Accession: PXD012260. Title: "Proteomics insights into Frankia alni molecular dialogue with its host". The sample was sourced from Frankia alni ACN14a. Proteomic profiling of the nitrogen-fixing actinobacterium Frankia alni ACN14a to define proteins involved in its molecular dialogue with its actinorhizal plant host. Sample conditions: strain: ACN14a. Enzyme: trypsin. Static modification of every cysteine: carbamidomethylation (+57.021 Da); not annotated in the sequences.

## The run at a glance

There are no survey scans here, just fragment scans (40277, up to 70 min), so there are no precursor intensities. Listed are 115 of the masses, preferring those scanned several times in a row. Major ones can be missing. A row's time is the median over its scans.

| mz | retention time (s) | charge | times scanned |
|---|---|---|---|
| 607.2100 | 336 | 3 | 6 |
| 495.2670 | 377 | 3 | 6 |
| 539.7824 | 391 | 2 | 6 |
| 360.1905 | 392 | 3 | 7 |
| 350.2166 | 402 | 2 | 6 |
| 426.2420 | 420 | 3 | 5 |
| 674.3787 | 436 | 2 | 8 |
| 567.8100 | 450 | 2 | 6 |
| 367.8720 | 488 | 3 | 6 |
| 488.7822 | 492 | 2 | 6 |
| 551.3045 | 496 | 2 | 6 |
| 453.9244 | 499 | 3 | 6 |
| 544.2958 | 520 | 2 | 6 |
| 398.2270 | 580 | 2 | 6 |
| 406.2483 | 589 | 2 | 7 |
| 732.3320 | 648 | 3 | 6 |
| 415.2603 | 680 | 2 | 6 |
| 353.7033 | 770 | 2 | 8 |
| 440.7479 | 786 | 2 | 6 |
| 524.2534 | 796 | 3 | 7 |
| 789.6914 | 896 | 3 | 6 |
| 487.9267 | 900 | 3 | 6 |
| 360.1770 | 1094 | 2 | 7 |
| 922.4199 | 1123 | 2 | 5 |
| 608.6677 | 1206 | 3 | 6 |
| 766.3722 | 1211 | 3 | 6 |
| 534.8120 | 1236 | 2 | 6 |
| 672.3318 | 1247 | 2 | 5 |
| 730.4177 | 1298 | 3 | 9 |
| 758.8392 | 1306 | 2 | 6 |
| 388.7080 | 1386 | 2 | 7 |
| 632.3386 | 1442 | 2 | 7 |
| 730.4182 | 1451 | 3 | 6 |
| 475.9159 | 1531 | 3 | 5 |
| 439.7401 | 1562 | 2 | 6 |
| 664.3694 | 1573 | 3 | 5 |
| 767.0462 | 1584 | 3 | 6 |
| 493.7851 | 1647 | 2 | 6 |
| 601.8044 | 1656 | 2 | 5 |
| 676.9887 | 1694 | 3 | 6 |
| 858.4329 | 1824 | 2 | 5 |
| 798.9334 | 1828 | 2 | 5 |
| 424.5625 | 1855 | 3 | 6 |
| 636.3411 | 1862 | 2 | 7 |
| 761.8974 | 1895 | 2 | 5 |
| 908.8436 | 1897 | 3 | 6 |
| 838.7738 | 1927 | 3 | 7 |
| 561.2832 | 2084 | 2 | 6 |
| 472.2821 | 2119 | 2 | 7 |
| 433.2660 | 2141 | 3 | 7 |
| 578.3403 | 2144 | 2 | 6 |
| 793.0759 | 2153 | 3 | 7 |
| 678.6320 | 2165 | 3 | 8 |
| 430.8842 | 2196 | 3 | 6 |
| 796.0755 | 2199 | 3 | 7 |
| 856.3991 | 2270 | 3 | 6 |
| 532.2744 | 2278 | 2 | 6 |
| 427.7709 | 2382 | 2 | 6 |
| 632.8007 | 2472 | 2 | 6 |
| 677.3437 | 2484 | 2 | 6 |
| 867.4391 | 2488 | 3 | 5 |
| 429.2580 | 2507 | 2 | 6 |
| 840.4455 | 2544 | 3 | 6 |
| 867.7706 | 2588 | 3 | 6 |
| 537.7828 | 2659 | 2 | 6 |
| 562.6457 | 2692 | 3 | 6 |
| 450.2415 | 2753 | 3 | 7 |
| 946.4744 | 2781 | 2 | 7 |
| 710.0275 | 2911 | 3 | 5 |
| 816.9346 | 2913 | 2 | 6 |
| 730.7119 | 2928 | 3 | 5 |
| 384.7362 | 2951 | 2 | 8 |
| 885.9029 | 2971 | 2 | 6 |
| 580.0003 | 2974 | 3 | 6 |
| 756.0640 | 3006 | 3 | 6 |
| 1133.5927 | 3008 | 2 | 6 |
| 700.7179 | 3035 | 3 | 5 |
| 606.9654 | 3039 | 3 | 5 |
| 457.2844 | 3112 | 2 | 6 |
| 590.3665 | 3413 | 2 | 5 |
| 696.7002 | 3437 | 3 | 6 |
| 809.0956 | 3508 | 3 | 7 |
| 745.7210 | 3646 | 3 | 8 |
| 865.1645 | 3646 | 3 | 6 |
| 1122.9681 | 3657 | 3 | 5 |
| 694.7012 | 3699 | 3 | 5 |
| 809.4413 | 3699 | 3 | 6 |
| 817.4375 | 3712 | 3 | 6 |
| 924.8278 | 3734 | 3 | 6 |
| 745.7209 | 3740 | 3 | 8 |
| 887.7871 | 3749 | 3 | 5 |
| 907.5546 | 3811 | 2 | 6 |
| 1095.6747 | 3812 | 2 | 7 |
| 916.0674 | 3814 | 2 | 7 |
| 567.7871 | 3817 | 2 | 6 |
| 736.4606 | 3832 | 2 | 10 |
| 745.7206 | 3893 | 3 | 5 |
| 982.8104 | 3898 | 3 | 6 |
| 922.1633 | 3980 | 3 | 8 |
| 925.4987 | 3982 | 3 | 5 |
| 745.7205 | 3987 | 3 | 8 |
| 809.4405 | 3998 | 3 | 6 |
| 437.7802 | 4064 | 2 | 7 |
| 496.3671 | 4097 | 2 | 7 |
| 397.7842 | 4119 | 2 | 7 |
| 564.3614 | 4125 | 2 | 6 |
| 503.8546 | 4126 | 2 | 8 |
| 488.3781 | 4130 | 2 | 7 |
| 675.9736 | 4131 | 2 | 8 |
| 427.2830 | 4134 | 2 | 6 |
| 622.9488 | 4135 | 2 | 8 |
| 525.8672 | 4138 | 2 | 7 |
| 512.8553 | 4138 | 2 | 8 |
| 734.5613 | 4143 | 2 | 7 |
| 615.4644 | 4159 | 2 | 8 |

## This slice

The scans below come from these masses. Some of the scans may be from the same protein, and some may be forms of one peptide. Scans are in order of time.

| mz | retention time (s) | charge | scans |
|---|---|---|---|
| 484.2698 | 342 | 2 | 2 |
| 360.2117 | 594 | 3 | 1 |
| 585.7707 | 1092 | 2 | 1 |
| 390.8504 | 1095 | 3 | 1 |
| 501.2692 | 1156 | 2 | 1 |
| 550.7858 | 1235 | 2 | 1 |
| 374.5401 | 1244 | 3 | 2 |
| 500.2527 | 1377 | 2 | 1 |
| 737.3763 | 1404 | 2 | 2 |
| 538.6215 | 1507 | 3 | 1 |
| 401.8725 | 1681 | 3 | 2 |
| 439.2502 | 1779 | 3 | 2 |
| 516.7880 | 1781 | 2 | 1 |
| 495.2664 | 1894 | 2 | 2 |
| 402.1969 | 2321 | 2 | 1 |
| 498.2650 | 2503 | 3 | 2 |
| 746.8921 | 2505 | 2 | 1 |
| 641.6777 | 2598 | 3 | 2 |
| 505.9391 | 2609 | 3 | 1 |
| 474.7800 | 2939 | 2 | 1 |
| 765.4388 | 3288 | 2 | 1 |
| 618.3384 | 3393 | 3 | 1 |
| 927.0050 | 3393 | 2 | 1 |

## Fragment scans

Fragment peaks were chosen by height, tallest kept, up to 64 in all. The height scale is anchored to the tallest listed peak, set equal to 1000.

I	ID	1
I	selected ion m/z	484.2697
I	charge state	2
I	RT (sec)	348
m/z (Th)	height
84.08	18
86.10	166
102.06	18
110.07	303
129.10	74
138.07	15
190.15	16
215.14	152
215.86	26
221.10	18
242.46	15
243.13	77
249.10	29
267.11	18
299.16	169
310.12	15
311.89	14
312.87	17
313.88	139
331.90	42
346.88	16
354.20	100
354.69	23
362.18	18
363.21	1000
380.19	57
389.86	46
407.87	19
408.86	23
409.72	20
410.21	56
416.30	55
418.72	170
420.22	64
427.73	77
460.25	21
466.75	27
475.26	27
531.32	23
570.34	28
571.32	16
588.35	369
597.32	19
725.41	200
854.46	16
Interpreted peaks: immonium K-NH3 at 84.08; immonium L/I at 86.10; immonium E at 102.06; immonium H at 110.07; y1-H2O at 129.10; a2 at 215.14; b2 at 243.13; internal EH-H2O at 249.10; internal EH at 267.11; internal HGD at 310.12; y6-H2O(2+) at 354.20; y6-NH3(2+) at 354.69; b3-H2O at 362.18; y6(2+) at 363.21; b3 at 380.19; y3 at 416.30; y7-H2O(2+) at 418.72; y7(2+) at 427.73; precursor-H2O(2+) at 475.26; y4 at 531.32; y5-H2O at 570.34; y5-NH3 at 571.32; y5 at 588.35; y6 at 725.41; y7 at 854.46
Best hit: LEHGDRIK, probability 99%

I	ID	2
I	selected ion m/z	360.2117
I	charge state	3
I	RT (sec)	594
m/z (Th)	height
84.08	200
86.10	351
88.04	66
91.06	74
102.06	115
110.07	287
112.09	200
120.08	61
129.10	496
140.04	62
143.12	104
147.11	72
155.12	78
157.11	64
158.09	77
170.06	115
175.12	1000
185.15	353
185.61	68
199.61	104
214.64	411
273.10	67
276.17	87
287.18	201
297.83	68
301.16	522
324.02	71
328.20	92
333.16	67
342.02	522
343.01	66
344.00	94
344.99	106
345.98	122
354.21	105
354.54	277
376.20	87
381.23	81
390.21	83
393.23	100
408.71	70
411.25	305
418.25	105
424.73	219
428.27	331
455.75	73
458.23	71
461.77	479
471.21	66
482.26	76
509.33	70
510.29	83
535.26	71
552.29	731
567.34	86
Interpreted peaks: immonium R-NH3 at 112.09; y1-H2O at 157.11; y1-NH3 at 158.09; y1 at 175.12; b4(2+) at 199.61; y3(2+) at 214.64; b3 at 301.16; precursor-H2O(3+) at 354.21; precursor-NH3(3+) at 354.54; y7-NH3(2+) at 381.23; y3-NH3 at 411.25; y8(2+) at 418.25; y3 at 428.27; y9(2+) at 461.77; b6-NH3 at 535.26; b6 at 552.29; y5-NH3 at 567.34
Best hit: RSGPPGVPRR, probability 99%

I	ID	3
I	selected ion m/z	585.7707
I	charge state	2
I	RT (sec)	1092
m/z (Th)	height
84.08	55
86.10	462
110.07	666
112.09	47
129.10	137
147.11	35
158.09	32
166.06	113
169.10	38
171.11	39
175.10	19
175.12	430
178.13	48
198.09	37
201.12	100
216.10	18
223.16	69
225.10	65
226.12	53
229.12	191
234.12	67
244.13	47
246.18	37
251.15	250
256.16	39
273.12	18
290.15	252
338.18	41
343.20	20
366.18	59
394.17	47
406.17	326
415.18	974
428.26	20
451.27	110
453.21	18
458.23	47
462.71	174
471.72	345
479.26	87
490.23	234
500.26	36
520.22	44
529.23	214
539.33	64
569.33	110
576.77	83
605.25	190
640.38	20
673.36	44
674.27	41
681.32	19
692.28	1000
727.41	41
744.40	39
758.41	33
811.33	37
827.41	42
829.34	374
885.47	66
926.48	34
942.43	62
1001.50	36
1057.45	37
Interpreted peaks: immonium L/I at 86.10; immonium H at 110.07; immonium R-NH3 at 112.09; y1-NH3 at 158.09; y1 at 175.12; a2 at 201.12; internal IH-CO at 223.16; internal HS at 225.10; b2 at 229.12; internal IH at 251.15; y2-NH3 at 273.12; y2 at 290.15; internal IHS at 338.18; internal DIH at 366.18; y7-H2O(2+) at 406.17; y7(2+) at 415.18; a4 at 451.27; internal DIHS at 453.21; y8-H2O(2+) at 462.71; y8(2+) at 471.72; b4 at 479.26; y4 at 490.23; y9-H2O(2+) at 520.22; y9(2+) at 529.23; precursor-H2O(2+) at 576.77; y5 at 605.25; y6-H2O at 674.27; b6 at 681.32; y6 at 692.28; y7-H2O at 811.33; y7 at 829.34; y8 at 942.43; y9 at 1057.45
Best hit: IDIHSDAEDR, probability 99%
Probably co-isolated: VAAGEASSAPGVR, 2+, precursor 586.31. Ions: b2 at 171.11; y4 at 428.26; y7 at 673.36; y8 at 744.40; y11 at 1001.50

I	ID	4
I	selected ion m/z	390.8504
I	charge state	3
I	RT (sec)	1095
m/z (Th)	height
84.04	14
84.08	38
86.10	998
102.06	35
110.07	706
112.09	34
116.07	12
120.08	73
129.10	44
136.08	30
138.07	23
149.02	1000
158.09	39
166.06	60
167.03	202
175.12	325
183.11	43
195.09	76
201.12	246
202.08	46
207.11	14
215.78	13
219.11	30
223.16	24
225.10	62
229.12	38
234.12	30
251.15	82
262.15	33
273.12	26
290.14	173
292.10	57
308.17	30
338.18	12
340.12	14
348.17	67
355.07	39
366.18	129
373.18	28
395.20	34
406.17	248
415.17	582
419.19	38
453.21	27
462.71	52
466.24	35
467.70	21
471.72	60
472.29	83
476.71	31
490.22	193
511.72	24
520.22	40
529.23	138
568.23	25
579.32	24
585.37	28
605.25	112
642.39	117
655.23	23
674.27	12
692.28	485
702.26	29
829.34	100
The same neutral mass as scan 3, in a different charge state and at about the same time. The peaks in common include scan 3's y2, y4, y5, y6, y7, y7(2+), y8(2+) and y9(2+).
Interpreted peaks: immonium E-H2O at 84.04; immonium L/I at 86.10; immonium E at 102.06; immonium H at 110.07; immonium R-NH3 at 112.09; y1-NH3 at 158.09; y1 at 175.12; a2 at 201.12; internal IH-CO at 223.16; internal HS at 225.10; b2 at 229.12; internal IH at 251.15; y2-NH3 at 273.12; y2 at 290.14; internal IHS at 338.18; internal HSD at 340.12; internal DIH at 366.18; y7-H2O(2+) at 406.17; y7(2+) at 415.17; y3 at 419.19; internal DIHS at 453.21; y8-H2O(2+) at 462.71; y8(2+) at 471.72; y4 at 490.22; y9-H2O(2+) at 520.22; y9(2+) at 529.23; y5 at 605.25; y6-H2O at 674.27; y6 at 692.28; y7 at 829.34
Best hit: IDIHSDAEDR, probability 99%

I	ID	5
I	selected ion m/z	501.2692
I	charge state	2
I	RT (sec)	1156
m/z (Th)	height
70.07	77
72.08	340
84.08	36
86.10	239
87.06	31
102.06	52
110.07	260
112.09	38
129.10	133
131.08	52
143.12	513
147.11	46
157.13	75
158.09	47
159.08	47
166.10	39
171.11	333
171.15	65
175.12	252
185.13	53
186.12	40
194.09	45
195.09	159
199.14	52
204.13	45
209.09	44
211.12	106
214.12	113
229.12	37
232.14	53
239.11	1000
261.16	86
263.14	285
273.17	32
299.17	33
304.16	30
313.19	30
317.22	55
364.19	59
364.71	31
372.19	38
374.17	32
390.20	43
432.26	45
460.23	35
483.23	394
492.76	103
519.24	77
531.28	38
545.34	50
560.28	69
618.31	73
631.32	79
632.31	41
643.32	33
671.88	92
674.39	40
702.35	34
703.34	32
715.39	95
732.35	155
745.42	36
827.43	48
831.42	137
Interpreted peaks: -
Best hit: no peptide assigned

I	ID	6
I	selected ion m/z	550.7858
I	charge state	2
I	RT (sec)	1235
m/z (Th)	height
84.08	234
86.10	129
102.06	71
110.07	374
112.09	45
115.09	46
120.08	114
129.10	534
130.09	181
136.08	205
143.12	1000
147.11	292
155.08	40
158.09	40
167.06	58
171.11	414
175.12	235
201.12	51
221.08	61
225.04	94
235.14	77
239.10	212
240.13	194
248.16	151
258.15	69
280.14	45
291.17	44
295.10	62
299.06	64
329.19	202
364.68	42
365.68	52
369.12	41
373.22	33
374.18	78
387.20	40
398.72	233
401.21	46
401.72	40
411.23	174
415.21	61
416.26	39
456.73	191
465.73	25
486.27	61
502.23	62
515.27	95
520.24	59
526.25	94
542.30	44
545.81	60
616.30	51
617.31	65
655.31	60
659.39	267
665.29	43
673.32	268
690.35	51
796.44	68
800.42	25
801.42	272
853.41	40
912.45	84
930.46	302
Interpreted peaks: immonium K-NH3 at 84.08; immonium E at 102.06; immonium F at 120.08; y1-H2O at 129.10; y1-NH3 at 130.09; immonium Y at 136.08; a2 at 143.12; y1 at 147.11; b2 at 171.11; internal EK-H2O at 240.13; y2 at 248.16; internal EK at 258.15; y6(2+) at 401.21; y3 at 411.23; y7-H2O(2+) at 456.73; y7(2+) at 465.73; y8(2+) at 515.27; internal EKFD at 520.24; y4 at 526.25; y5-H2O at 655.31; y5 at 673.32; b6 at 690.35; y6 at 801.42; b7 at 853.41; y7-H2O at 912.45; y7 at 930.46
Best hit: AVEKFDYTK, probability 99%

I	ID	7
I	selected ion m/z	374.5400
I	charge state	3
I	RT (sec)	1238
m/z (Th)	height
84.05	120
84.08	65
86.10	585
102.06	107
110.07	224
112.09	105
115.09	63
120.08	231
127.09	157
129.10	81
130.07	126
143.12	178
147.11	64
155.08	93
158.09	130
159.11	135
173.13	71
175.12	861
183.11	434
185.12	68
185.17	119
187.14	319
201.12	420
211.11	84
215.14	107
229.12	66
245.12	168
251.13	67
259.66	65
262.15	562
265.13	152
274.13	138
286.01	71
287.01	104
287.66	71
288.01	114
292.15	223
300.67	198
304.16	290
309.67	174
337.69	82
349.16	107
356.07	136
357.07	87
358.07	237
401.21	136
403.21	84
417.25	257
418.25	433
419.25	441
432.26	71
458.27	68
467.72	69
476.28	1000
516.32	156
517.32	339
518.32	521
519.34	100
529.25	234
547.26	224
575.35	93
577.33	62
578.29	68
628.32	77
Interpreted peaks: immonium L/I at 86.10; immonium H at 110.07; immonium R-NH3 at 112.09; a2 at 127.09; b2 at 155.08; y1-NH3 at 158.09; y1 at 175.12; y2-NH3 at 245.12; y2 at 262.15; b6-H2O(2+) at 265.13; b4 at 349.16; y4-H2O at 458.27; y4 at 476.28; b6-H2O at 529.25; b6 at 547.26; y5 at 575.35; b7-H2O at 628.32
Best hit: GPHGPTVTLSR, probability 99%

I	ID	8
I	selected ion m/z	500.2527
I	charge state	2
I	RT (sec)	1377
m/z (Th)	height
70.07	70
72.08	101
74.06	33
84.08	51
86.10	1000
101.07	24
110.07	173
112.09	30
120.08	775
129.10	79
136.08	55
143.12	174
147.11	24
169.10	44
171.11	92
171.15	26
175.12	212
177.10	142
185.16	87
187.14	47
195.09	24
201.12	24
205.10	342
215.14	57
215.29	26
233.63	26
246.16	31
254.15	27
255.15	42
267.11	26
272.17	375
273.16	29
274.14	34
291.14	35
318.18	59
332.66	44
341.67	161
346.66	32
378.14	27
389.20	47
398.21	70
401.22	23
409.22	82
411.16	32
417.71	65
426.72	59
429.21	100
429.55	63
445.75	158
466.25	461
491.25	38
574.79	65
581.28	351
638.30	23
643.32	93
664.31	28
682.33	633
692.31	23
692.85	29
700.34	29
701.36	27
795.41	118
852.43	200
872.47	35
Interpreted peaks: immonium P at 70.07; immonium T at 74.06; immonium L/I at 86.10; immonium H at 110.07; immonium R-NH3 at 112.09; immonium F at 120.08; internal GL-CO at 143.12; internal GL at 171.11; y1 at 175.12; a2 at 177.10; internal LT-CO at 187.14; internal GH at 195.09; b2 at 205.10; internal LT at 215.14; y4(2+) at 233.63; y2-NH3 at 255.15; y2 at 272.17; y5(2+) at 291.14; b3 at 318.18; y6-H2O(2+) at 332.66; y6(2+) at 341.67; y7-H2O(2+) at 389.20; y7(2+) at 398.21; b4-H2O at 401.22; internal TDGH at 411.16; y8-H2O(2+) at 417.71; y8(2+) at 426.72; y4 at 466.25; precursor-H2O(2+) at 491.25; y5 at 581.28; y6-H2O at 664.31; y6 at 682.33; y7 at 795.41; y8 at 852.43
Best hit: FGLTDGHPR, probability 99%

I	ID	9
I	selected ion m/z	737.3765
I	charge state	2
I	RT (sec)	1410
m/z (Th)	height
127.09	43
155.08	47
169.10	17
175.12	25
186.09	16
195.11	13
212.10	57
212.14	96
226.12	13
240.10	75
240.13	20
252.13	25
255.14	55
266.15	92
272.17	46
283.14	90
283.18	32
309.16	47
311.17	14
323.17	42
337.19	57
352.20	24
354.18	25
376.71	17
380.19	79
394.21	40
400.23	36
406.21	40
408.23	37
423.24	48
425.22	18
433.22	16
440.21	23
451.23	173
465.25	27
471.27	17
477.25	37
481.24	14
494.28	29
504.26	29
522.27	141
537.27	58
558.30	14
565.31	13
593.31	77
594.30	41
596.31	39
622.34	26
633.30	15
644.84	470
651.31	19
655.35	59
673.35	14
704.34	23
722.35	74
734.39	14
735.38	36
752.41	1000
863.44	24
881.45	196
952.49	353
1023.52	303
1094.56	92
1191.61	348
Interpreted peaks: internal GP-CO at 127.09; internal GP at 155.08; internal PA at 169.10; y1 at 175.12; b3 at 186.09; internal PP at 195.11; internal GGP at 212.10; internal GAP at 226.12; internal PAA at 240.13; internal GPP at 252.13; y2-NH3 at 255.14; internal PPA at 266.15; y2 at 272.17; b4 at 283.14; internal GGPP at 309.16; internal PAAA at 311.17; internal GPPA at 323.17; internal PPAA at 337.19; a5 at 352.20; y8(2+) at 376.71; b5 at 380.19; y4 at 400.23; internal PPAAA at 408.23; a6 at 423.24; b6-H2O at 433.22; internal PAAAE at 440.21; b6 at 451.23; y5 at 471.27; internal PPSAGA at 481.24; a7 at 494.28; b7-H2O at 504.26; b7 at 522.27; internal PPAAAE at 537.27; y6 at 558.30; a8 at 565.31; b8 at 593.31; y13(2+) at 596.31; y14(2+) at 644.84; y7 at 655.35; y15(2+) at 673.35; b9-H2O at 704.34; b9 at 722.35; y8-H2O at 734.39; y8-NH3 at 735.38; y8 at 752.41; y9-H2O at 863.44; y9 at 881.45; y10 at 952.49; y11 at 1023.52; y12 at 1094.56; y13 at 1191.61
Best hit: AGGPPAAAEPPSAGAPR, probability 99%

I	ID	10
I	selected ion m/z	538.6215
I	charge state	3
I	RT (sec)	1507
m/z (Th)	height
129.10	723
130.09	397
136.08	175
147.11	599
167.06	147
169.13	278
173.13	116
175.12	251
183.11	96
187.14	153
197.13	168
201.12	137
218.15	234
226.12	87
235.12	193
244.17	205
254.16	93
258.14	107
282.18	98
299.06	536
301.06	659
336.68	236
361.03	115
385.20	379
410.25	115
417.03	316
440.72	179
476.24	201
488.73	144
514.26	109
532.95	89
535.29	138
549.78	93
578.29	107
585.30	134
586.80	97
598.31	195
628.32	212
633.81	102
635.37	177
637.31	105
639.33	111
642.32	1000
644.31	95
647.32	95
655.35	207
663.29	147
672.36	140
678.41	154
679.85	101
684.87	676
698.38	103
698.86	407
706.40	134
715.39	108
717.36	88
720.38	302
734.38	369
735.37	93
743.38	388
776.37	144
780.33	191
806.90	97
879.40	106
Interpreted peaks: y1-H2O at 129.10; y1-NH3 at 130.09; y1 at 147.11; y2-NH3 at 201.12; y2 at 218.15; b4 at 514.26; precursor-NH3(3+) at 532.95; b9(2+) at 549.78; b10(2+) at 578.29; b5 at 585.30; b11-NH3(2+) at 633.81; b11(2+) at 642.32; b6 at 698.38; b12(2+) at 698.86; y13-H2O(2+) at 720.38; b13(2+) at 734.38
Best hit: RDLEAIERDGQIAK, probability 90%

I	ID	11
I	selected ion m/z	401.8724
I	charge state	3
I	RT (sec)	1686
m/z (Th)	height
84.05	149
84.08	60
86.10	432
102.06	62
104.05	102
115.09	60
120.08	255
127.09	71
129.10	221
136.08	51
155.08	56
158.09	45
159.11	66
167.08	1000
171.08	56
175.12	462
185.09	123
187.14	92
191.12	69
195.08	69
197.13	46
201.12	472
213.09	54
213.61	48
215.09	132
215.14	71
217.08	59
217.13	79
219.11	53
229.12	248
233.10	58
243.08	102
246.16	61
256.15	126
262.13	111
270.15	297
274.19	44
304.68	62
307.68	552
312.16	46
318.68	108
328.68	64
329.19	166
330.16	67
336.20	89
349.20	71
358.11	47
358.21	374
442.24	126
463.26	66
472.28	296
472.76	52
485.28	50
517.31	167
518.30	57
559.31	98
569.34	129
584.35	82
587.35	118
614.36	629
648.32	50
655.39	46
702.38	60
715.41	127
Interpreted peaks: immonium E-H2O at 84.05; immonium K-NH3 at 84.08; immonium L/I at 86.10; a1 at 102.06; immonium M at 104.05; y1-NH3 at 158.09; y1 at 175.12; a2 at 233.10; b2-H2O at 243.08; y2 at 274.19; y5(2+) at 307.68; y6-H2O(2+) at 349.20; b3-H2O at 358.11; y6(2+) at 358.21; y8-H2O(2+) at 463.26; y4 at 517.31; y5 at 614.36; y6 at 715.41
Best hit: EMDLTPDKVR, probability 99%

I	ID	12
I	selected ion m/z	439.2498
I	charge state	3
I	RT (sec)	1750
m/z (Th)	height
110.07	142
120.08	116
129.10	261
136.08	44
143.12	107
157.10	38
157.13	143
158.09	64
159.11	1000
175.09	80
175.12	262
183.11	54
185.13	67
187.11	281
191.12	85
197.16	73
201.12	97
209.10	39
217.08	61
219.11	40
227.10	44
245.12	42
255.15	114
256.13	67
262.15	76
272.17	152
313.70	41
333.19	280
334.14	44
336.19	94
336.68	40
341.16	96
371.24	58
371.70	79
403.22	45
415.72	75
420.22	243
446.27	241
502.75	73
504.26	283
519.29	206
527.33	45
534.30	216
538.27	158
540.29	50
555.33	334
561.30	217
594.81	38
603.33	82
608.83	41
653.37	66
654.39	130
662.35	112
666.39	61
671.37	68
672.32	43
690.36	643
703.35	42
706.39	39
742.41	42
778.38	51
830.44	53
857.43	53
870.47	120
Interpreted peaks: a2 at 143.12; y1-NH3 at 158.09; y1 at 175.12; y2-NH3 at 245.12; y2 at 262.15; y3 at 333.19; y4 at 446.27; b10-NH3(2+) at 519.29; a5 at 527.33; b5 at 555.33; y5 at 561.30; y11(2+) at 608.83; b6 at 654.39; y6 at 662.35; b8 at 870.47
Best hit: VARVEVTDLASR, probability 99%
Probably co-isolated: KIAFDAHYVPR, 3+, precursor 439.57. Ions: y2 at 272.17; y3 at 371.24; y4 at 534.30; y5 at 671.37; y7 at 857.43

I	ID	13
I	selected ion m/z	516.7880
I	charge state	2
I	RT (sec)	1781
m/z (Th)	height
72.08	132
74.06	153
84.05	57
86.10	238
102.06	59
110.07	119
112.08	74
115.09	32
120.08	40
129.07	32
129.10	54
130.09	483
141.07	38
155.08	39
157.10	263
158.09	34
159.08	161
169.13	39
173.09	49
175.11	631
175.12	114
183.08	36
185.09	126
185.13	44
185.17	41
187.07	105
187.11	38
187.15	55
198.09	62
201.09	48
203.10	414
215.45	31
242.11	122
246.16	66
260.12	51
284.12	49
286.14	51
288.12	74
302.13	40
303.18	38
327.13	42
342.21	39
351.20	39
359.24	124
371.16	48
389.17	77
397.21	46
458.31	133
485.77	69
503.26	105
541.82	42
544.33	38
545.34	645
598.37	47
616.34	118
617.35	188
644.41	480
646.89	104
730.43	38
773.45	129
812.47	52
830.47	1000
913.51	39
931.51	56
Interpreted peaks: immonium V at 72.08; a1 at 74.06; immonium E-H2O at 84.05; immonium L/I at 86.10; immonium E at 102.06; internal TG-H2O at 141.07; y1-NH3 at 158.09; internal TG at 159.08; a2 at 175.11; y1 at 175.12; b2-H2O at 185.09; internal LA at 185.13; internal GE at 187.07; internal VS at 187.11; b2 at 203.10; b3-H2O at 242.11; y2 at 246.16; b3 at 260.12; internal GEV at 286.14; internal TGE at 288.12; y3-NH3 at 342.21; y3 at 359.24; b4-H2O at 371.16; b4 at 389.17; y4 at 458.31; y5 at 545.34; y6 at 644.41; y7 at 773.45; y8-H2O at 812.47; y8 at 830.47; y9-H2O at 913.51
Best hit: TTGEVSVLAR, probability 99%

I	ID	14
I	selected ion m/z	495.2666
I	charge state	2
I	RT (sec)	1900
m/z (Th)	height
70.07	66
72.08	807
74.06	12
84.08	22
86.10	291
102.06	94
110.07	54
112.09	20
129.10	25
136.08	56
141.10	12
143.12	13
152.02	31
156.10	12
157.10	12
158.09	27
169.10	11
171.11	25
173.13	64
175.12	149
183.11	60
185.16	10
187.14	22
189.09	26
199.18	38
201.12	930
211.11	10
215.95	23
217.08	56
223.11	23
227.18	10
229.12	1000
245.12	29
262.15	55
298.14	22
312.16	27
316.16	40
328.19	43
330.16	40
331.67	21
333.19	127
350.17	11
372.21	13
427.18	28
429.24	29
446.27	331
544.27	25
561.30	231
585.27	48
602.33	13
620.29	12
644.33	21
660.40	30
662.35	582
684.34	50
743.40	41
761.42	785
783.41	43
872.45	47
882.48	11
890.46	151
Compared with scan 12, the neutral mass is about 326.21 Da lighter. Recurring here: that scan's y1, y2, y3, y4, y5 and y6. Shifted by that mass: scan 12's b5 to 229.12 (b2 here), b6 to 328.19 (b3 here).
Interpreted peaks: immonium V at 72.08; immonium T at 74.06; immonium L/I at 86.10; immonium E at 102.06; immonium R-NH3 at 112.09; y1-NH3 at 158.09; y1 at 175.12; internal TD-CO at 189.09; a2 at 201.12; b2-H2O at 211.11; internal TD at 217.08; b2 at 229.12; y2-NH3 at 245.12; y2 at 262.15; internal EVT-H2O at 312.16; b3 at 328.19; internal EVT at 330.16; y6(2+) at 331.67; y3 at 333.19; y7-H2O(2+) at 372.21; b4 at 429.24; y4 at 446.27; y5-NH3 at 544.27; y5 at 561.30; y6-H2O at 644.33; y6 at 662.35; y7-H2O at 743.40; y7 at 761.42; y8-H2O at 872.45; y8 at 890.46
Best hit: VEVTDLASR, probability 99%

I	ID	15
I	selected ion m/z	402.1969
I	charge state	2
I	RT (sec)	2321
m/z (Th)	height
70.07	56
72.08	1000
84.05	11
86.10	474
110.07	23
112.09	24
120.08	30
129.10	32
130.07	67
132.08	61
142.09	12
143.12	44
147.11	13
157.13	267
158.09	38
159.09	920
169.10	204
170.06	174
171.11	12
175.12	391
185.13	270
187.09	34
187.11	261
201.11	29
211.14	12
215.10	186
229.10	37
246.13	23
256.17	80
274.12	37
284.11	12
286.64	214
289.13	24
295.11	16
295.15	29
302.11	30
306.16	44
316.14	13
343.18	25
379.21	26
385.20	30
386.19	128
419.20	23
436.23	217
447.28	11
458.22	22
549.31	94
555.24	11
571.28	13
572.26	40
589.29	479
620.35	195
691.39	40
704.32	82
Interpreted peaks: -
Best hit: no confident match

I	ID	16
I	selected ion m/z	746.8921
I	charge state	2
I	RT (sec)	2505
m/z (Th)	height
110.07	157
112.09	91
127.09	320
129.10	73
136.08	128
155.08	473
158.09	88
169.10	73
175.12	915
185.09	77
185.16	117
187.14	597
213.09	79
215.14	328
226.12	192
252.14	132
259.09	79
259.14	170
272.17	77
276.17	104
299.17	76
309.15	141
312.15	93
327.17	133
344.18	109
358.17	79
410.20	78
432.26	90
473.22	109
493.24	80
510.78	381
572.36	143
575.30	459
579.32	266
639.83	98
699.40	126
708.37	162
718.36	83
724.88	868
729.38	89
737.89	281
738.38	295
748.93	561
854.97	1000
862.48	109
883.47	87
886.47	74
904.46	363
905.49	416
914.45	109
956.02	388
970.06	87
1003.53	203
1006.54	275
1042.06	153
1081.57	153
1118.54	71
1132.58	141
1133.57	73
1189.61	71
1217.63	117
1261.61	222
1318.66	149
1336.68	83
Interpreted peaks: immonium R-NH3 at 112.09; y1-NH3 at 158.09; y1 at 175.12; a2 at 187.14; b2 at 215.14; internal EE at 259.09; y2-NH3 at 259.14; y2 at 276.17; b3 at 344.18; y4 at 432.26; b4 at 473.22; y9(2+) at 510.78; y10(2+) at 575.30; y5 at 579.32; y11(2+) at 639.83; y6 at 708.37; precursor-H2O(2+) at 737.89; precursor-NH3(2+) at 738.38; y8-NH3 at 904.46; b8 at 914.45; y9-NH3 at 1003.53; b10 at 1118.54; y10-NH3 at 1132.58; y11-NH3 at 1261.61; b12 at 1318.66
Best hit: TLEEVGREFGVTR, probability 99%

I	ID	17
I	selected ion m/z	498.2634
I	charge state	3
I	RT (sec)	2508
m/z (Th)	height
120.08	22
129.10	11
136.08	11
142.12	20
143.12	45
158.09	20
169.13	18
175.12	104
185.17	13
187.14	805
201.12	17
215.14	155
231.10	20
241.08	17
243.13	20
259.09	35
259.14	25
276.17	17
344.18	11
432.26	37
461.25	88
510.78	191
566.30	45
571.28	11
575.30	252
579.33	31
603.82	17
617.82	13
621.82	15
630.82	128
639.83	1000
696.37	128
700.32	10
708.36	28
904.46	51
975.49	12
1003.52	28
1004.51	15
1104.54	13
The same neutral mass as scan 16, in a different charge state and at about the same time. Recurring here: scan 16's y1, y2, y4, y5, y6, y9(2+), y10(2+) and y11(2+).
Interpreted peaks: immonium F at 120.08; y1-NH3 at 158.09; y1 at 175.12; a2 at 187.14; internal VT at 201.12; b2 at 215.14; internal EE-CO at 231.10; internal EE-H2O at 241.08; internal LE at 243.13; internal EE at 259.09; y2-NH3 at 259.14; y2 at 276.17; b3 at 344.18; y4 at 432.26; y8(2+) at 461.25; y9(2+) at 510.78; y10-H2O(2+) at 566.30; y10(2+) at 575.30; y5 at 579.33; y11-H2O(2+) at 630.82; y11(2+) at 639.83; y12(2+) at 696.37; y6 at 708.36; y8-NH3 at 904.46
Best hit: TLEEVGREFGVTR, probability 99%

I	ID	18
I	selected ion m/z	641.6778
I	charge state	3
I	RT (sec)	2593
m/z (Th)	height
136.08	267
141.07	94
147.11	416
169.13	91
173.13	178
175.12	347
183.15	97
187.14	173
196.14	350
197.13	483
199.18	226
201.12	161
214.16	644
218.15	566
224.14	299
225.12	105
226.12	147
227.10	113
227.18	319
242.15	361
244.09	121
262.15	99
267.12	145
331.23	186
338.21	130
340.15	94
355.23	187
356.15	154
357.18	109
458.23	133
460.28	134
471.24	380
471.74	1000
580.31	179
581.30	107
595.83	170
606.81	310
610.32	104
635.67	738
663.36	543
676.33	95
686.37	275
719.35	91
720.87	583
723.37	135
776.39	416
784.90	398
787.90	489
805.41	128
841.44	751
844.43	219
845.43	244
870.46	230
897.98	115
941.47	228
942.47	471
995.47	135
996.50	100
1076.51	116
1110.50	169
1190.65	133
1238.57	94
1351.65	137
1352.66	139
Interpreted peaks: y1 at 147.11; internal LL-CO at 199.18; y2-NH3 at 201.12; a2 at 214.16; y2 at 218.15; b2-H2O at 224.14; b2-NH3 at 225.12; internal EP at 227.10; internal LL at 227.18; b2 at 242.15; internal QD at 244.09; y3 at 331.23; b3-NH3 at 338.21; b3 at 355.23; internal PEE at 356.15; y4 at 460.28; b5-H2O at 580.31; y11(2+) at 606.81; b11-H2O(2+) at 610.32; precursor-H2O(3+) at 635.67; y12(2+) at 663.36; y6 at 686.37; y13(2+) at 720.87; b13-H2O(2+) at 723.37; y14-NH3(2+) at 776.39; y14(2+) at 784.90; b14-H2O(2+) at 787.90; y15(2+) at 841.44; y8 at 870.46; y16(2+) at 897.98
Best hit: QLLQDLGREPSPEEIAK, probability 99%
Probably co-isolated: MYDYYLGGKDNFPADR, 3+, precursor 642.29. Ions: y1 at 175.12; y4 at 458.23; y6 at 719.35; y10 at 1076.51; y12 at 1352.66

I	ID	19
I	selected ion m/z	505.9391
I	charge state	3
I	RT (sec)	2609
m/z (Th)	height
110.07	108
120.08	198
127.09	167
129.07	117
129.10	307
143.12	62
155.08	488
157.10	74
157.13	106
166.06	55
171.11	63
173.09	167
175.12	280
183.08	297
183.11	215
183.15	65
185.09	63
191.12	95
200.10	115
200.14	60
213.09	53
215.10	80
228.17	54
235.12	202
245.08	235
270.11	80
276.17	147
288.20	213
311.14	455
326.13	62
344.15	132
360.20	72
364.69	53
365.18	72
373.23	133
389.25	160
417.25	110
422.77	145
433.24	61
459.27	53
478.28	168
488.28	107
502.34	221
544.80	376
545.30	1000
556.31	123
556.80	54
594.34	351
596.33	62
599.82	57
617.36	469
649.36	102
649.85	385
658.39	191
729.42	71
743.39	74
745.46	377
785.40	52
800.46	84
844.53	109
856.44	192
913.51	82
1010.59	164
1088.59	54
Interpreted peaks: a2 at 173.09; y1 at 175.12; b2-H2O at 183.08; internal AQ at 200.10; internal VD at 215.10; internal VK at 228.17; internal DE at 245.08; y2 at 276.17; b3-H2O at 311.14; internal VDE-H2O at 326.13; internal VDE at 344.15; y6(2+) at 373.23; y3 at 389.25; y7(2+) at 422.77; y8-H2O(2+) at 478.28; y4 at 502.34; y9(2+) at 544.80; y10(2+) at 594.34; y5 at 617.36; y11-H2O(2+) at 649.36; y11-NH3(2+) at 649.85; y6 at 745.46; y7 at 844.53; y9 at 1088.59
Best hit: EAQVDEVKDLITR, probability 99%
Probably co-isolated: FAPSPTGIFHVGGAR, 3+, precursor 505.27. Ions: y4 at 360.20; y5 at 459.27; y6 at 596.33; y7 at 743.39

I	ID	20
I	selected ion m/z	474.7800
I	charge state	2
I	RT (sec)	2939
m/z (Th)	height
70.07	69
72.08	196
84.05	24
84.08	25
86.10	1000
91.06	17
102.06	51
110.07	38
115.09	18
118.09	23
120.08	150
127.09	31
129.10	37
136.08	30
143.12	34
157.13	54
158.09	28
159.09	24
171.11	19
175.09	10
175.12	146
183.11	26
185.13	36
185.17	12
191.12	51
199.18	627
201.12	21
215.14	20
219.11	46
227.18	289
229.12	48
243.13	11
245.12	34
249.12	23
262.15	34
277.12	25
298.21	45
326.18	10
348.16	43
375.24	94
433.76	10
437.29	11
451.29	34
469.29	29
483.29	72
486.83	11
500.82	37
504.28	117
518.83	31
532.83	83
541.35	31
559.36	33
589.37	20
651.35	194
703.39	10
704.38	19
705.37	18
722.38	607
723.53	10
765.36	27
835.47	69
Interpreted peaks: immonium E-H2O at 84.05; immonium L/I at 86.10; immonium E at 102.06; immonium F at 120.08; internal LA-CO at 157.13; y1-NH3 at 158.09; y1 at 175.12; internal IS-H2O at 183.11; internal LA at 185.13; internal AF-CO at 191.12; a2 at 199.18; internal IS at 201.12; internal EI-CO at 215.14; internal AF at 219.11; b2 at 227.18; internal EI at 243.13; y2-NH3 at 245.12; internal FE-CO at 249.12; y2 at 262.15; internal FE at 277.12; b3 at 298.21; y5(2+) at 326.18; internal AFE at 348.16; y3 at 375.24; y4 at 504.28; y5 at 651.35; y6 at 722.38; y7 at 835.47
Best hit: LLAFEISR, probability 99%

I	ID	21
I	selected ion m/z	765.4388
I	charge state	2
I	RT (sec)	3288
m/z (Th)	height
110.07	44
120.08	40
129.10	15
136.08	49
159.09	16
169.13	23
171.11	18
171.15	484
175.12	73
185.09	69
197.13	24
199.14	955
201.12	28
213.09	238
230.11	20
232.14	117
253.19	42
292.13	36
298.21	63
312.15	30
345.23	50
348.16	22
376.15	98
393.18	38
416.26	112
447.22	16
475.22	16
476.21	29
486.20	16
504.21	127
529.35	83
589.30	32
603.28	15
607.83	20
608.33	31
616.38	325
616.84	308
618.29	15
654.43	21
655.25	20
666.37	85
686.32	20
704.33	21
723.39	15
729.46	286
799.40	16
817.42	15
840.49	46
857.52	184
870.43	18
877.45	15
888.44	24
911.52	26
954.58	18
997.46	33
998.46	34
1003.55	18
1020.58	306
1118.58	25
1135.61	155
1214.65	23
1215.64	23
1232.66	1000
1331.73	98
Interpreted peaks: immonium Y at 136.08; internal VP-CO at 169.13; internal IG at 171.11; a2 at 171.15; y1 at 175.12; internal PD-CO at 185.09; internal VP at 197.13; b2 at 199.14; internal LS at 201.12; internal PD at 213.09; y2 at 232.14; internal YQ at 292.13; b3 at 298.21; internal VPD at 312.15; y3 at 345.23; internal PDY at 376.15; y4 at 416.26; internal VPDY at 475.22; internal PDYQ at 504.21; y5 at 529.35; y11-H2O(2+) at 607.83; y11-NH3(2+) at 608.33; y6 at 616.38; y11(2+) at 616.84; y12(2+) at 666.37; internal PDYQLS at 704.33; y7 at 729.46; y8-NH3 at 840.49; y8 at 857.52; y9-NH3 at 1003.55; y9 at 1020.58; y10-NH3 at 1118.58; y10 at 1135.61; y11-H2O at 1214.65; y11-NH3 at 1215.64; y11 at 1232.66; y12 at 1331.73
Best hit: VVVPDYQLSLAIGR, probability 99%

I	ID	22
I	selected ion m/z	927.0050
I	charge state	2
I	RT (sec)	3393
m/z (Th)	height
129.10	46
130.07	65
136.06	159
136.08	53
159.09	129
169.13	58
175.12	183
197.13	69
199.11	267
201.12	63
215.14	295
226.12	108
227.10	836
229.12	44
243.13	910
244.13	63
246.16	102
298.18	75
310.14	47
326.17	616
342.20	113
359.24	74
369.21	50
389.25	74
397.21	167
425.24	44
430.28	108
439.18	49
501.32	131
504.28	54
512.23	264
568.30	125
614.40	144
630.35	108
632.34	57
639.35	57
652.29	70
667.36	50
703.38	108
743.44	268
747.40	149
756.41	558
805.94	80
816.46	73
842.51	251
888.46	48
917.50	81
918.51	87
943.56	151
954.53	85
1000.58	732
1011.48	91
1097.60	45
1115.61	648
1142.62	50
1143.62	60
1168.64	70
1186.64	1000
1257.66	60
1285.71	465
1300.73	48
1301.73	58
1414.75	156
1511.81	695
Interpreted peaks: internal VP-CO at 169.13; y1 at 175.12; internal VP at 197.13; internal PE-CO at 199.11; internal TV at 201.12; a2 at 215.14; internal PE at 227.10; internal EV at 229.12; b2 at 243.13; y2 at 246.16; internal EVP at 326.17; b3 at 342.20; y3 at 359.24; internal PEVA at 397.21; internal VPEV at 425.24; y4 at 430.28; y5 at 501.32; internal PEVAD at 512.23; b5 at 568.30; y6 at 614.40; b6 at 667.36; y7 at 743.44; y15-H2O(2+) at 747.40; y15(2+) at 756.41; y16(2+) at 805.94; y8 at 842.51; y9 at 943.56; y10 at 1000.58; y11-H2O at 1097.60; y11 at 1115.61; y12-H2O at 1168.64; y12 at 1186.64; y13 at 1285.71; y14 at 1414.75; y15 at 1511.81
Best hit: LEVPEVADGTVELAAIAR, probability 99%

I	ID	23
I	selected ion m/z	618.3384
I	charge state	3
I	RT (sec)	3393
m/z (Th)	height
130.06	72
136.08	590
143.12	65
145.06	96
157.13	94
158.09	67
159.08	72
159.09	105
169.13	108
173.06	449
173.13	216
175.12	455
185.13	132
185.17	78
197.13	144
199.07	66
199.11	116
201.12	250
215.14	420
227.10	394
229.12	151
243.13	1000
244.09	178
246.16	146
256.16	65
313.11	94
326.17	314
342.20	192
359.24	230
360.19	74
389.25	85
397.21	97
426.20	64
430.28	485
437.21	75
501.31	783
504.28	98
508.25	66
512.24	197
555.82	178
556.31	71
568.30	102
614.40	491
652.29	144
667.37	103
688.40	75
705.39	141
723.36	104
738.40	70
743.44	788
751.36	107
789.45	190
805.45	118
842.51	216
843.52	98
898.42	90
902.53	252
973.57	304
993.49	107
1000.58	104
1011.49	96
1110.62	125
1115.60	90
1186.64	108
The same neutral mass as scan 22, in a different charge state and at about the same time. Shared peaks include scan 22's y4, y5, y6, y7, y8, y10, y11 and y12.
Interpreted peaks: internal DG-CO at 145.06; internal LA-CO at 157.13; y1-NH3 at 158.09; internal GT at 159.08; internal VP-CO at 169.13; internal DG at 173.06; internal TV-CO at 173.13; y1 at 175.12; internal LA at 185.13; internal VP at 197.13; internal PE-CO at 199.11; internal TV at 201.12; a2 at 215.14; internal PE at 227.10; internal EV at 229.12; b2 at 243.13; internal ADG at 244.09; y2 at 246.16; internal LAA at 256.16; internal EVP at 326.17; b3 at 342.20; y3 at 359.24; internal PEVA at 397.21; y4 at 430.28; y5 at 501.31; internal PEVAD at 512.24; b5 at 568.30; y6 at 614.40; b6 at 667.37; b7 at 738.40; y7 at 743.44; y8 at 842.51; b10-H2O at 993.49; y10 at 1000.58; b10 at 1011.49; y11 at 1115.60; y12 at 1186.64
Best hit: LEVPEVADGTVELAAIAR, probability 99%

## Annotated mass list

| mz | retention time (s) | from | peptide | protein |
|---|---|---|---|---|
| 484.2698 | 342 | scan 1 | LEHGDRIK | nusA |
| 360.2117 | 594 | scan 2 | RSGPPGVPRR | nusA |
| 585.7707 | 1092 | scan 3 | IDIHSDAEDR | nusA |
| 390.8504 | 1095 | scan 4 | IDIHSDAEDR | nusA |
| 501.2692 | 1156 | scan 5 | unlabelled | - |
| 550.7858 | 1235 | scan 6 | AVEKFDYTK | rpoD |
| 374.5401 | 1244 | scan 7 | GPHGPTVTLSR | nusA |
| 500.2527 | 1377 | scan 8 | FGLTDGHPR | rpoD |
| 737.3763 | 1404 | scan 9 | AGGPPAAAEPPSAGAPR | nusA |
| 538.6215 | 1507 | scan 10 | RDLEAIERDGQIAK | rpoD |
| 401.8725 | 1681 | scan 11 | EMDLTPDKVR | rpoD |
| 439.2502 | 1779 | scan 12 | VARVEVTDLASR | nusA |
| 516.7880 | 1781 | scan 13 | TTGEVSVLAR | nusA |
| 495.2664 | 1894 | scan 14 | VEVTDLASR | nusA |
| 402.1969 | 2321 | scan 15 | unlabelled | - |
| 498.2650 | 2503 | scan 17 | TLEEVGREFGVTR | rpoD |
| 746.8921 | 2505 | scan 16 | TLEEVGREFGVTR | rpoD |
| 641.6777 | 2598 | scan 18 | QLLQDLGREPSPEEIAK | rpoD |
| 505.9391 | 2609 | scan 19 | EAQVDEVKDLITR | rpoD |
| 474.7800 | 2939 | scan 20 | LLAFEISR | crtI |
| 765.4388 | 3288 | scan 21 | VVVPDYQLSLAIGR | nusA |
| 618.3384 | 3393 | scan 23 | LEVPEVADGTVELAAIAR | nusA |
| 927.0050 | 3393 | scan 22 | LEVPEVADGTVELAAIAR | nusA |

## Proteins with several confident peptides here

- Scans 1, 2, 3, 4, 7, 9, 12, 13, 14, 21, 22 and 23: 10 peptides of Transcription termination/antitermination protein NusA (nusA, Q0RDS2). These scans cover residues 51-60, 152-159, 168-178, 190-207, 272-283, 287-300 and 316-352 of its 365 residues.
- Scans 6, 8, 10, 11, 16, 17, 18 and 19: 7 peptides of RNA polymerase sigma factor SigA (rpoD, Q0RP58). These scans cover residues 26-38, 160-173, 212-220, 266-292 and 360-381 of its 409 residues.